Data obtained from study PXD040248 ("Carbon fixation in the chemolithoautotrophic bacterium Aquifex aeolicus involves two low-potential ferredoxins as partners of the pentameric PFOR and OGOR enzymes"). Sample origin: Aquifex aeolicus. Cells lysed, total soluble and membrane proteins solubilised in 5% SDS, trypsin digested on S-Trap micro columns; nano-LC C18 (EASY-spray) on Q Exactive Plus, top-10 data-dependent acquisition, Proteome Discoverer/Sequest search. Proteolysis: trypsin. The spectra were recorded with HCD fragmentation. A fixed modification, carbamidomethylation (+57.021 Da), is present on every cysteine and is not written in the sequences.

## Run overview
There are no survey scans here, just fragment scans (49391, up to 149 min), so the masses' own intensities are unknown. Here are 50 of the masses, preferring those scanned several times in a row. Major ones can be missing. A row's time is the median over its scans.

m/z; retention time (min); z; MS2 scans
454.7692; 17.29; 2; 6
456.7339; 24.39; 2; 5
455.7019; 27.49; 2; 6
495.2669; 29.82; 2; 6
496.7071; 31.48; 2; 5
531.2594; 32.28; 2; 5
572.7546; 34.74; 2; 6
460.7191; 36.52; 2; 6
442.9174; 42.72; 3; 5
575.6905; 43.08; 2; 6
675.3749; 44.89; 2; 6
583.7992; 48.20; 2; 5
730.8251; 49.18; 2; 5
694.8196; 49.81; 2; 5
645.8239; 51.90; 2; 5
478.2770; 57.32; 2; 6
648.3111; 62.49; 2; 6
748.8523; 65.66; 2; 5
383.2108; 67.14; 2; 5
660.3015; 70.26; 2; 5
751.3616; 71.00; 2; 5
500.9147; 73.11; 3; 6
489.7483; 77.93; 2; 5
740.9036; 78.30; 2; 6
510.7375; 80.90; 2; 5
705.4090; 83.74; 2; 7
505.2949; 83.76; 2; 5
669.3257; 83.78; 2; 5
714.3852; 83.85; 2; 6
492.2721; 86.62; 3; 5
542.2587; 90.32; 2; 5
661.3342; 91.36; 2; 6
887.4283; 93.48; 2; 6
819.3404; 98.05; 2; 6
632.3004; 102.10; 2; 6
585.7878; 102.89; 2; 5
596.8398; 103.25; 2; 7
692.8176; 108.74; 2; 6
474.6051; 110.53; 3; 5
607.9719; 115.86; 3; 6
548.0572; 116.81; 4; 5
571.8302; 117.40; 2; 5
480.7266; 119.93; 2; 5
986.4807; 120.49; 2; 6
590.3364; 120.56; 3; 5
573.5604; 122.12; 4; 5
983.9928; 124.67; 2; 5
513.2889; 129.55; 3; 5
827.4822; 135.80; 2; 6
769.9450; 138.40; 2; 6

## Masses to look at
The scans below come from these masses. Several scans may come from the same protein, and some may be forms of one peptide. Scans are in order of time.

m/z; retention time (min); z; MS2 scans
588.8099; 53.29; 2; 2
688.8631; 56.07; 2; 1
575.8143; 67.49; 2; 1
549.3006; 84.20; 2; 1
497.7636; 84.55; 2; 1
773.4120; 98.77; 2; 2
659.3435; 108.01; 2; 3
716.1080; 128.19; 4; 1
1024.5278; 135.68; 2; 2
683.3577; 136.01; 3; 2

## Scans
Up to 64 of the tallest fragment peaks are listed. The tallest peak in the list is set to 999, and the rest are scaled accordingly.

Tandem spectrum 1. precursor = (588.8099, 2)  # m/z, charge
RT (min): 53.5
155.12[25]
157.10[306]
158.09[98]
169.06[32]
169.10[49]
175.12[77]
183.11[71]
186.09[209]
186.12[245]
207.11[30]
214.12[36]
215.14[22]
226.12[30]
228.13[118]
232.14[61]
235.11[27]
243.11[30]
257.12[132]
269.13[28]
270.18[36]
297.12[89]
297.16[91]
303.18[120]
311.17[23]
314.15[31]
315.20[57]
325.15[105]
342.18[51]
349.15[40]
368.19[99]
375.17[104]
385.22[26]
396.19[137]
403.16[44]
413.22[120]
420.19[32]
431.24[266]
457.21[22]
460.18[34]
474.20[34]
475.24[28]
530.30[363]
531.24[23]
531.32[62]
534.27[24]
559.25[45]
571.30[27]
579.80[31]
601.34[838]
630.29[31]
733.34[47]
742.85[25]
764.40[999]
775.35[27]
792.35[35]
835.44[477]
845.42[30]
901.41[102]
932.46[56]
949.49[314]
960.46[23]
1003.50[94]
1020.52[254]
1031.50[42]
Interpretation: GVANAYAVQAGR - near certain
Source protein: Ribonuclease Y (rny, O67622)
Identified fragments:
155.12[25] <?>
157.10[306] <b2+>
158.09[98] <y1-NH3+>
169.06[32] <?>
169.10[49] <?>
175.12[77] <y1+>
183.11[71] <?>
186.09[209] <AN internal>
186.12[245] <?>
207.11[30] <AY-CO internal>
214.12[36] <?>
215.14[22] <?>
226.12[30] <?>
228.13[118] <b3+>
232.14[61] <y2+>
235.11[27] <AY internal>
243.11[30] <?>
257.12[132] <ANA internal>
269.13[28] <?>
270.18[36] <?>
297.12[89] <?>
297.16[91] <?>
303.18[120] <y3+>
311.17[23] <?>
314.15[31] <?>
315.20[57] <?>
325.15[105] <b4-NH3+>
342.18[51] <b4+>
349.15[40] <NAY internal>
368.19[99] <?>
375.17[104] <?>
385.22[26] <?>
396.19[137] <b5-NH3+>
403.16[44] <?>
413.22[120] <b5+>
420.19[32] <ANAY internal>
431.24[266] <y4+>
457.21[22] <?>
460.18[34] <?>
474.20[34] <?>
475.24[28] <?>
530.30[363] <y5+>
531.24[23] <?>
531.32[62] <?>
534.27[24] <?>
559.25[45] <b6-NH3+>
571.30[27] <?>
579.80[31] <precursor-H2O++>
601.34[838] <y6+>
630.29[31] <b7-NH3+>
733.34[47] <?>
742.85[25] <?>
764.40[999] <y7+>
775.35[27] <?>
792.35[35] <?>
835.44[477] <y8+>
845.42[30] <?>
901.41[102] <?>
932.46[56] <y9-NH3+>
949.49[314] <y9+>
960.46[23] <?>
1003.50[94] <y10-NH3+>
1020.52[254] <y10+>
1031.50[42] <?>

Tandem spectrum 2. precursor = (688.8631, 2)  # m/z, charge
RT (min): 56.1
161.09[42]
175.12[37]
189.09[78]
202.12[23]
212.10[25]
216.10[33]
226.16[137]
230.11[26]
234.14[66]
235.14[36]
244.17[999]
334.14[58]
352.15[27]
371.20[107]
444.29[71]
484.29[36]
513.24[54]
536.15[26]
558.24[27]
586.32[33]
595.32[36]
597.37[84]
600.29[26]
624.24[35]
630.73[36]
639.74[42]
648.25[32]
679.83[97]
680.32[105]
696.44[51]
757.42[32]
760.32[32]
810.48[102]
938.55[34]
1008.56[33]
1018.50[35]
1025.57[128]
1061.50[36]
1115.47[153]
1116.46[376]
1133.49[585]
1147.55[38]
Interpretation: TSYSQNVLLHSK - near certain
Source protein: Ribonuclease Y (rny, O67622)
Identified fragments:
161.09[42] <a2+>
175.12[37] <?>
189.09[78] <b2+>
202.12[23] <?>
212.10[25] <?>
216.10[33] <?>
226.16[137] <?>
230.11[26] <?>
234.14[66] <y2+>
235.14[36] <?>
244.17[999] <?>
334.14[58] <b3-H2O+>
352.15[27] <b3+>
371.20[107] <y3+>
444.29[71] <?>
484.29[36] <y4+>
513.24[54] <?>
536.15[26] <?>
558.24[27] <?>
586.32[33] <?>
595.32[36] <?>
597.37[84] <y5+>
600.29[26] <?>
624.24[35] <?>
630.73[36] <?>
639.74[42] <?>
648.25[32] <?>
679.83[97] <?>
680.32[105] <?>
696.44[51] <y6+>
757.42[32] <?>
760.32[32] <?>
810.48[102] <y7+>
938.55[34] <y8+>
1008.56[33] <y9-NH3+>
1018.50[35] <?>
1025.57[128] <y9+>
1061.50[36] <?>
1115.47[153] <?>
1116.46[376] <?>
1133.49[585] <?>
1147.55[38] <?>

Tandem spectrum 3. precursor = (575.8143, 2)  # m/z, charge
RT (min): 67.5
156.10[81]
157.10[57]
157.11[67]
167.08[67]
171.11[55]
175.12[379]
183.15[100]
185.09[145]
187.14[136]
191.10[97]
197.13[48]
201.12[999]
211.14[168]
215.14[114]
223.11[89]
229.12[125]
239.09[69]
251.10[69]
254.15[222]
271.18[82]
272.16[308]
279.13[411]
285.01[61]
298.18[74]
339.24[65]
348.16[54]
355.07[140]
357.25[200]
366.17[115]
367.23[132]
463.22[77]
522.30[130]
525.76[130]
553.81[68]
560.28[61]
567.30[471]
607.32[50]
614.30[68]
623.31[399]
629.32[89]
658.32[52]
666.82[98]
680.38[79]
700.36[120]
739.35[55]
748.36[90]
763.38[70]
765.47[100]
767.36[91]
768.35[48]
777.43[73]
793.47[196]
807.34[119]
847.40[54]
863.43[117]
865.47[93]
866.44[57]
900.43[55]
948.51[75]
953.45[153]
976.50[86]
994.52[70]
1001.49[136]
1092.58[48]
Interpretation: RETLEAYIR - near certain
Source protein: Ribonuclease Y (rny, O67622)
Identified fragments:
156.10[81] <?>
157.10[57] <?>
157.11[67] <y1-H2O+>
167.08[67] <?>
171.11[55] <?>
175.12[379] <y1+>
183.15[100] <?>
185.09[145] <?>
187.14[136] <?>
191.10[97] <?>
197.13[48] <?>
201.12[999] <?>
211.14[168] <?>
215.14[114] <?>
223.11[89] <?>
229.12[125] <?>
239.09[69] <?>
251.10[69] <?>
254.15[222] <?>
271.18[82] <y2-NH3+>
272.16[308] <?>
279.13[411] <?>
285.01[61] <?>
298.18[74] <?>
339.24[65] <?>
348.16[54] <?>
355.07[140] <?>
357.25[200] <?>
366.17[115] <?>
367.23[132] <?>
463.22[77] <?>
522.30[130] <y4+>
525.76[130] <?>
553.81[68] <?>
560.28[61] <?>
567.30[471] <precursor-NH3++>
607.32[50] <?>
614.30[68] <?>
623.31[399] <?>
629.32[89] <b5+>
658.32[52] <?>
666.82[98] <?>
680.38[79] <?>
700.36[120] <b6+>
739.35[55] <?>
748.36[90] <?>
763.38[70] <?>
765.47[100] <?>
767.36[91] <?>
768.35[48] <?>
777.43[73] <?>
793.47[196] <?>
807.34[119] <?>
847.40[54] <?>
863.43[117] <b7+>
865.47[93] <y7+>
866.44[57] <?>
900.43[55] <?>
948.51[75] <a8+>
953.45[153] <?>
976.50[86] <b8+>
994.52[70] <y8+>
1001.49[136] <?>
1092.58[48] <?>

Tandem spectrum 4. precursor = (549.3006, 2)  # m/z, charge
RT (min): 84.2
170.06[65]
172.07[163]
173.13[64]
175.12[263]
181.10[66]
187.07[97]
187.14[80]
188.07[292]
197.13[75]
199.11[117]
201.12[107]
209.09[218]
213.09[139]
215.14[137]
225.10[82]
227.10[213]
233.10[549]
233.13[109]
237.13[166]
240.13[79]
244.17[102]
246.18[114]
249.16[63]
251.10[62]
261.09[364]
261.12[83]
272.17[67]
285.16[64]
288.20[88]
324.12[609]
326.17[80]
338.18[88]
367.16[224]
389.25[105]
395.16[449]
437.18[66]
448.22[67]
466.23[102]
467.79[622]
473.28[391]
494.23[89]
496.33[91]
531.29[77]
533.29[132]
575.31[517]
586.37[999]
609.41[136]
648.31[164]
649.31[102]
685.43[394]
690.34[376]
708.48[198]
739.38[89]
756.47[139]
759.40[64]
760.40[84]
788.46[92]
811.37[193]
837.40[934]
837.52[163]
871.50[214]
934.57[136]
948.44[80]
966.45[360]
Interpretation: EPDAVINAIR - near certain
Source protein: Ribonuclease Y (rny, O67622)
Identified fragments:
170.06[65] <?>
172.07[163] <?>
173.13[64] <?>
175.12[263] <y1+>
181.10[66] <?>
187.07[97] <?>
187.14[80] <?>
188.07[292] <?>
197.13[75] <?>
199.11[117] <a2+>
201.12[107] <?>
209.09[218] <b2-H2O+>
213.09[139] <?>
215.14[137] <?>
225.10[82] <?>
227.10[213] <b2+>
233.10[549] <?>
233.13[109] <?>
237.13[166] <?>
240.13[79] <?>
244.17[102] <?>
246.18[114] <?>
249.16[63] <?>
251.10[62] <?>
261.09[364] <?>
261.12[83] <?>
272.17[67] <?>
285.16[64] <?>
288.20[88] <y2+>
324.12[609] <b3-H2O+>
326.17[80] <?>
338.18[88] <?>
367.16[224] <?>
389.25[105] <?>
395.16[449] <b4-H2O+>
437.18[66] <?>
448.22[67] <?>
466.23[102] <?>
467.79[622] <?>
473.28[391] <y4+>
494.23[89] <b5-H2O+>
496.33[91] <?>
531.29[77] <?>
533.29[132] <?>
575.31[517] <?>
586.37[999] <y5+>
609.41[136] <?>
648.31[164] <?>
649.31[102] <?>
685.43[394] <y6+>
690.34[376] <?>
708.48[198] <?>
739.38[89] <?>
756.47[139] <y7+>
759.40[64] <?>
760.40[84] <?>
788.46[92] <?>
811.37[193] <?>
837.40[934] <?>
837.52[163] <?>
871.50[214] <y8+>
934.57[136] <?>
948.44[80] <?>
966.45[360] <?>

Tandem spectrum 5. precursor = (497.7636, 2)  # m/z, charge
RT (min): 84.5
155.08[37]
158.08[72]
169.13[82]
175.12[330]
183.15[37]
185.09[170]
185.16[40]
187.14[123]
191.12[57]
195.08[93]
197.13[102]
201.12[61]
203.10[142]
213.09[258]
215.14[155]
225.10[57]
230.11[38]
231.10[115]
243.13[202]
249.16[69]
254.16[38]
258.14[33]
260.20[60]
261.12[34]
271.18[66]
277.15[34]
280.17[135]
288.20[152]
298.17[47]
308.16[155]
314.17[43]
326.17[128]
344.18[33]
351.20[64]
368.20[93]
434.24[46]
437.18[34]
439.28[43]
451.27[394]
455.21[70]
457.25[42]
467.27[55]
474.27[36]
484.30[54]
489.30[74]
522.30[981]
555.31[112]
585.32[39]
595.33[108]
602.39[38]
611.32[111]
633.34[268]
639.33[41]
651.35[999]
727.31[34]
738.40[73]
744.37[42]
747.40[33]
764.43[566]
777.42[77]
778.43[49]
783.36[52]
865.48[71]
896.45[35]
Compared with scan 3, the neutral mass is about 156.10 Da lighter. Recurring here: that scan's y1+, y4+ and y7+.
Interpretation: ETLEAYIR - near certain
Source protein: Ribonuclease Y (rny, O67622)
Identified fragments:
155.08[37] <?>
158.08[72] <?>
169.13[82] <?>
175.12[330] <y1+>
183.15[37] <?>
185.09[170] <?>
185.16[40] <?>
187.14[123] <TL-CO internal>
191.12[57] <?>
195.08[93] <?>
197.13[102] <TL-H2O internal>
201.12[61] <?>
203.10[142] <a2+>
213.09[258] <b2-H2O+>
215.14[155] <TL internal>
225.10[57] <?>
230.11[38] <?>
231.10[115] <b2+>
243.13[202] <LE internal>
249.16[69] <YI-CO internal>
254.16[38] <?>
258.14[33] <?>
260.20[60] <?>
261.12[34] <?>
271.18[66] <y2-NH3+>
277.15[34] <YI internal>
280.17[135] <?>
288.20[152] <y2+>
298.17[47] <?>
308.16[155] <?>
314.17[43] <LEA internal>
326.17[128] <b3-H2O+>
344.18[33] <b3+>
351.20[64] <?>
368.20[93] <?>
434.24[46] <y3-NH3+>
437.18[34] <?>
439.28[43] <?>
451.27[394] <y3+>
455.21[70] <b4-H2O+>
457.25[42] <?>
467.27[55] <?>
474.27[36] <?>
484.30[54] <?>
489.30[74] <?>
522.30[981] <y4+>
555.31[112] <?>
585.32[39] <?>
595.33[108] <?>
602.39[38] <?>
611.32[111] <?>
633.34[268] <y5-H2O+>
639.33[41] <?>
651.35[999] <y5+>
727.31[34] <?>
738.40[73] <?>
744.37[42] <?>
747.40[33] <y6-NH3+>
764.43[566] <y6+>
777.42[77] <?>
778.43[49] <?>
783.36[52] <?>
865.48[71] <y7+>
896.45[35] <?>

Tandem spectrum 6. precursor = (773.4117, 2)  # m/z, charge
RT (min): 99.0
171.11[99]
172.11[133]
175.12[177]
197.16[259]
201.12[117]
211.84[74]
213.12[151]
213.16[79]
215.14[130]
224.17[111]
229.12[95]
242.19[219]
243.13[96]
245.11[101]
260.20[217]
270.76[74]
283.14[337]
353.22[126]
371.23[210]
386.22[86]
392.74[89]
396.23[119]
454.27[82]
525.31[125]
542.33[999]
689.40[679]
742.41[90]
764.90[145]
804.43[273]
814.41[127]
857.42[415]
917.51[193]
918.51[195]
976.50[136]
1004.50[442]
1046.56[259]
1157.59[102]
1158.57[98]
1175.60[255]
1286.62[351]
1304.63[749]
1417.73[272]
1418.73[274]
Interpretation: KIEEELDFPGQIK - near certain
Source protein: Ribonuclease Y (rny, O67622)
Identified fragments:
171.11[99] <?>
172.11[133] <?>
175.12[177] <?>
197.16[259] <?>
201.12[117] <LD-CO internal>
211.84[74] <?>
213.12[151] <?>
213.16[79] <?>
215.14[130] <IE-CO internal>
224.17[111] <b2-H2O+>
229.12[95] <LD internal>
242.19[219] <b2+>
243.13[96] <IE internal>
245.11[101] <?>
260.20[217] <y2+>
270.76[74] <?>
283.14[337] <PGQ internal>
353.22[126] <b3-H2O+>
371.23[210] <b3+>
386.22[86] <?>
392.74[89] <?>
396.23[119] <PGQI internal>
454.27[82] <?>
525.31[125] <y5-NH3+>
542.33[999] <y5+>
689.40[679] <y6+>
742.41[90] <b6+>
764.90[145] <precursor-NH3++>
804.43[273] <y7+>
814.41[127] <?>
857.42[415] <b7+>
917.51[193] <y8+>
918.51[195] <y8+ 13C>
976.50[136] <a8+>
1004.50[442] <b8+>
1046.56[259] <y9+>
1157.59[102] <y10-H2O+>
1158.57[98] <b10+>
1175.60[255] <y10+>
1286.62[351] <b11+>
1304.63[749] <y11+>
1417.73[272] <y12+>
1418.73[274] <y12+ 13C>

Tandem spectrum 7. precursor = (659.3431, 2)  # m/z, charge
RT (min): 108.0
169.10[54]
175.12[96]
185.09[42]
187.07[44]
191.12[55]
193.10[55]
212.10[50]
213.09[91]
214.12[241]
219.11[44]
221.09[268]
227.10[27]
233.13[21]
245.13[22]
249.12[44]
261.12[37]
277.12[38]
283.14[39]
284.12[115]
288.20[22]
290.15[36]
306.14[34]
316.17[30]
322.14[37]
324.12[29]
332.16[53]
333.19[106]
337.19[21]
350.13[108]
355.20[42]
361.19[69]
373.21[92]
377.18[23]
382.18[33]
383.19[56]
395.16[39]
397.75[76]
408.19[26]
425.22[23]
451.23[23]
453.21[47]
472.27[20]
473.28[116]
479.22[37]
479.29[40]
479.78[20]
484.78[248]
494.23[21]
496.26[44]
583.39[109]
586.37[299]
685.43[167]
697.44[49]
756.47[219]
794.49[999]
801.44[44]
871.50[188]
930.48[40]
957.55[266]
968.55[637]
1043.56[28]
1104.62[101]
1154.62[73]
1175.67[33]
Compared with scan 4, this peptide measures about 220.09 Da heavier. The peaks in common include scan 4's y1+, y2+, y4+, y5+, y6+, y7+ and y8+.
Interpretation: YGEPDAVINAIR - near certain
Source protein: Ribonuclease Y (rny, O67622)
Identified fragments:
169.10[54] <?>
175.12[96] <y1+>
185.09[42] <PD-CO internal>
187.07[44] <GE internal>
191.12[55] <?>
193.10[55] <a2+>
212.10[50] <?>
213.09[91] <PD internal>
214.12[241] <?>
219.11[44] <?>
221.09[268] <b2+>
227.10[27] <EP internal>
233.13[21] <?>
245.13[22] <?>
249.12[44] <?>
261.12[37] <?>
277.12[38] <?>
283.14[39] <?>
284.12[115] <GEP internal>
288.20[22] <y2+>
290.15[36] <?>
306.14[34] <?>
316.17[30] <?>
322.14[37] <a3+>
324.12[29] <?>
332.16[53] <?>
333.19[106] <?>
337.19[21] <?>
350.13[108] <b3+>
355.20[42] <?>
361.19[69] <?>
373.21[92] <?>
377.18[23] <?>
382.18[33] <?>
383.19[56] <PDAV internal>
395.16[39] <?>
397.75[76] <?>
408.19[26] <?>
425.22[23] <?>
451.23[23] <?>
453.21[47] <?>
472.27[20] <?>
473.28[116] <y4+>
479.22[37] <?>
479.29[40] <?>
479.78[20] <?>
484.78[248] <y9++>
494.23[21] <?>
496.26[44] <?>
583.39[109] <?>
586.37[299] <y5+>
685.43[167] <y6+>
697.44[49] <?>
756.47[219] <y7+>
794.49[999] <?>
801.44[44] <?>
871.50[188] <y8+>
930.48[40] <?>
957.55[266] <?>
968.55[637] <y9+>
1043.56[28] <?>
1104.62[101] <?>
1154.62[73] <y11+>
1175.67[33] <?>

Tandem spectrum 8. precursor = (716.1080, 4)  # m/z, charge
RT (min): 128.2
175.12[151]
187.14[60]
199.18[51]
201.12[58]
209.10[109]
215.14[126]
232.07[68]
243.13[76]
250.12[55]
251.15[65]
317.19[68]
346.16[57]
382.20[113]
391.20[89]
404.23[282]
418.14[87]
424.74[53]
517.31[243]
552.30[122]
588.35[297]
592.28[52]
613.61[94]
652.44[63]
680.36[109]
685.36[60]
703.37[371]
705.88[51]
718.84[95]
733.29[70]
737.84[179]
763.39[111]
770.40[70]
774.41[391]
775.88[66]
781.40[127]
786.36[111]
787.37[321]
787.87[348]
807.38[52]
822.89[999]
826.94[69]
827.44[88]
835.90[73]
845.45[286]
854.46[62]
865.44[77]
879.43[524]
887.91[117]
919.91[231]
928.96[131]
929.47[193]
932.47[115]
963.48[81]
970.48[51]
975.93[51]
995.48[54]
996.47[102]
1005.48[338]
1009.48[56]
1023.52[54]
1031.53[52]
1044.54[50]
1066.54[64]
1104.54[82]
Interpretation: AHHEEEPVRYPEVALVCAADALSAAR - near certain
Source protein: Ribonuclease Y (rny, O67622)
Identified fragments:
175.12[151] <y1+>
187.14[60] <?>
199.18[51] <?>
201.12[58] <LS internal>
209.10[109] <b2+>
215.14[126] <?>
232.07[68] <CA internal>
243.13[76] <?>
250.12[55] <?>
251.15[65] <?>
317.19[68] <y3+>
346.16[57] <b3+>
382.20[113] <?>
391.20[89] <?>
404.23[282] <y4+>
418.14[87] <CAAD internal>
424.74[53] <?>
517.31[243] <y5+>
552.30[122] <?>
588.35[297] <y6+>
592.28[52] <?>
613.61[94] <?>
652.44[63] <?>
680.36[109] <?>
685.36[60] <y7-H2O+>
703.37[371] <y7+>
705.88[51] <?>
718.84[95] <?>
733.29[70] <b6+>
737.84[179] <b12++>
763.39[111] <?>
770.40[70] <?>
774.41[391] <y8+>
775.88[66] <?>
781.40[127] <?>
786.36[111] <?>
787.37[321] <b13++>
787.87[348] <b13++ 13C>
807.38[52] <?>
822.89[999] <b14++>
826.94[69] <?>
827.44[88] <y9-H2O+>
835.90[73] <?>
845.45[286] <y9+>
854.46[62] <?>
865.44[77] <?>
879.43[524] <b15++>
887.91[117] <?>
919.91[231] <?>
928.96[131] <b16++>
929.47[193] <b16++ 13C>
932.47[115] <?>
963.48[81] <?>
970.48[51] <?>
975.93[51] <?>
995.48[54] <?>
996.47[102] <?>
1005.48[338] <y10+>
1009.48[56] <?>
1023.52[54] <?>
1031.53[52] <?>
1044.54[50] <?>
1066.54[64] <?>
1104.54[82] <y11+>

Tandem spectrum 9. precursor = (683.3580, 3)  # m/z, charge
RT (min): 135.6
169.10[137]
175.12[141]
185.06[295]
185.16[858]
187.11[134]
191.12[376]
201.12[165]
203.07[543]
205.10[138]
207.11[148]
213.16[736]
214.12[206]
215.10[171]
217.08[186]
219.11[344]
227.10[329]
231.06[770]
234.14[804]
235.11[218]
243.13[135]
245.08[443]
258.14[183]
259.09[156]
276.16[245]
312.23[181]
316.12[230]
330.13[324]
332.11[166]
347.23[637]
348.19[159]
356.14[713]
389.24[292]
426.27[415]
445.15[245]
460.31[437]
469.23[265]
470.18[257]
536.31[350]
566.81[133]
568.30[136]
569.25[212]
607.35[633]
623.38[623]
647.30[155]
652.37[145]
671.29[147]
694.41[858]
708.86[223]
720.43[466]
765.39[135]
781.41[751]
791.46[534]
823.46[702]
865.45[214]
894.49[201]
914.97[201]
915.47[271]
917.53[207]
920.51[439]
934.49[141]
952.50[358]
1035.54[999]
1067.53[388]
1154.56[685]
Interpretation: VIVNPEEISDEEAYLLSK - very likely
Source protein: Ribonuclease Y (rny, O67622)
Identified fragments:
169.10[137] <?>
175.12[141] <?>
185.06[295] <?>
185.16[858] <a2+>
187.11[134] <?>
191.12[376] <?>
201.12[165] <?>
203.07[543] <?>
205.10[138] <?>
207.11[148] <?>
213.16[736] <b2+>
214.12[206] <?>
215.10[171] <?>
217.08[186] <?>
219.11[344] <?>
227.10[329] <?>
231.06[770] <?>
234.14[804] <y2+>
235.11[218] <?>
243.13[135] <?>
245.08[443] <?>
258.14[183] <?>
259.09[156] <?>
276.16[245] <?>
312.23[181] <b3+>
316.12[230] <?>
330.13[324] <EEA internal>
332.11[166] <SDE internal>
347.23[637] <y3+>
348.19[159] <AYL internal>
356.14[713] <PEE internal>
389.24[292] <?>
426.27[415] <b4+>
445.15[245] <DEEA internal>
460.31[437] <y4+>
469.23[265] <PEEI internal>
470.18[257] <NPEE internal>
536.31[350] <?>
566.81[133] <?>
568.30[136] <?>
569.25[212] <?>
607.35[633] <?>
623.38[623] <y5+>
647.30[155] <?>
652.37[145] <b6+>
671.29[147] <PEEISD internal>
694.41[858] <y6+>
708.86[223] <?>
720.43[466] <?>
765.39[135] <?>
781.41[751] <b7+>
791.46[534] <?>
823.46[702] <y7+>
865.45[214] <?>
894.49[201] <b8+>
914.97[201] <?>
915.47[271] <?>
917.53[207] <?>
920.51[439] <?>
934.49[141] <y8-H2O+>
952.50[358] <y8+>
1035.54[999] <?>
1067.53[388] <y9+>
1154.56[685] <y10+>

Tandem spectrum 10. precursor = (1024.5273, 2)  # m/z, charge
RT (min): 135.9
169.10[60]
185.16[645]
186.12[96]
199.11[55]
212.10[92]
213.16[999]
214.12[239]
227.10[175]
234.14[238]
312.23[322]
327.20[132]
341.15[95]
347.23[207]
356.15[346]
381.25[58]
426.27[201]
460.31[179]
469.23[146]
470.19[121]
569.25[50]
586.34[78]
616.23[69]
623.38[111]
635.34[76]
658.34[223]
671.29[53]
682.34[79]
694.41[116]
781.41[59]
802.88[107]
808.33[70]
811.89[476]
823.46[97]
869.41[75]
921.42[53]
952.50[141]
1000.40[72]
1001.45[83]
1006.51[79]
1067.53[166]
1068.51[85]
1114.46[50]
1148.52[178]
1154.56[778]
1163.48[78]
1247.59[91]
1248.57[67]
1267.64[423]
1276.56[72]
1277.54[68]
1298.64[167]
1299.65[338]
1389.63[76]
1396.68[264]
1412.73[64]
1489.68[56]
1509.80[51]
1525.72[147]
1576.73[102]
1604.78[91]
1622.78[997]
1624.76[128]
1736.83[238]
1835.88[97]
The same neutral mass as scan 9, at another charge and at about the same time. Recurring here: scan 9's y3+, y4+, y5+, y6+, y7+, y8+, y9+ and y10+.
Interpretation: VIVNPEEISDEEAYLLSK - near certain
Source protein: Ribonuclease Y (rny, O67622)
Identified fragments:
169.10[60] <?>
185.16[645] <a2+>
186.12[96] <VN-CO internal>
199.11[55] <PE-CO internal>
212.10[92] <NP internal>
213.16[999] <b2+>
214.12[239] <VN internal>
227.10[175] <PE internal>
234.14[238] <y2+>
312.23[322] <b3+>
327.20[132] <IVN internal>
341.15[95] <NPE internal>
347.23[207] <y3+>
356.15[346] <PEE internal>
381.25[58] <?>
426.27[201] <b4+>
460.31[179] <y4+>
469.23[146] <PEEI internal>
470.19[121] <NPEE internal>
569.25[50] <?>
586.34[78] <?>
616.23[69] <?>
623.38[111] <y5+>
635.34[76] <b6-NH3+>
658.34[223] <?>
671.29[53] <PEEISD internal>
682.34[79] <?>
694.41[116] <y6+>
781.41[59] <b7+>
802.88[107] <y14-H2O++>
808.33[70] <?>
811.89[476] <y14++>
823.46[97] <y7+>
869.41[75] <?>
921.42[53] <?>
952.50[141] <y8+>
1000.40[72] <?>
1001.45[83] <?>
1006.51[79] <?>
1067.53[166] <y9+>
1068.51[85] <?>
1114.46[50] <?>
1148.52[178] <?>
1154.56[778] <y10+>
1163.48[78] <?>
1247.59[91] <?>
1248.57[67] <?>
1267.64[423] <y11+>
1276.56[72] <?>
1277.54[68] <?>
1298.64[167] <?>
1299.65[338] <?>
1389.63[76] <?>
1396.68[264] <y12+>
1412.73[64] <?>
1489.68[56] <?>
1509.80[51] <?>
1525.72[147] <y13+>
1576.73[102] <?>
1604.78[91] <y14-H2O+>
1622.78[997] <y14+>
1624.76[128] <?>
1736.83[238] <y15+>
1835.88[97] <y16+>

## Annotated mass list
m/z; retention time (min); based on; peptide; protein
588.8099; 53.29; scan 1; GVANAYAVQAGR; rny
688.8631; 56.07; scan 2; TSYSQNVLLHSK; rny
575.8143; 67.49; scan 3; RETLEAYIR; rny
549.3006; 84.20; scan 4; EPDAVINAIR; rny
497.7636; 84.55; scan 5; ETLEAYIR; rny
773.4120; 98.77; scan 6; KIEEELDFPGQIK; rny
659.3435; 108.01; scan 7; YGEPDAVINAIR; rny
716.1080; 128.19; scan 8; AHHEEEPVRYPEVALVCAADALSAAR; rny
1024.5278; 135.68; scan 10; VIVNPEEISDEEAYLLSK; rny
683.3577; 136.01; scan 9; VIVNPEEISDEEAYLLSK; rny

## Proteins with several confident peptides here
- Scans 1, 2, 3, 4, 5, 6, 7, 8, 9 and 10: 9 peptides of Ribonuclease Y (rny, O67622). These scans cover residues 368-379, 431-468, 473-481, 495-506, 510-527 and 532-544 of its 558 residues.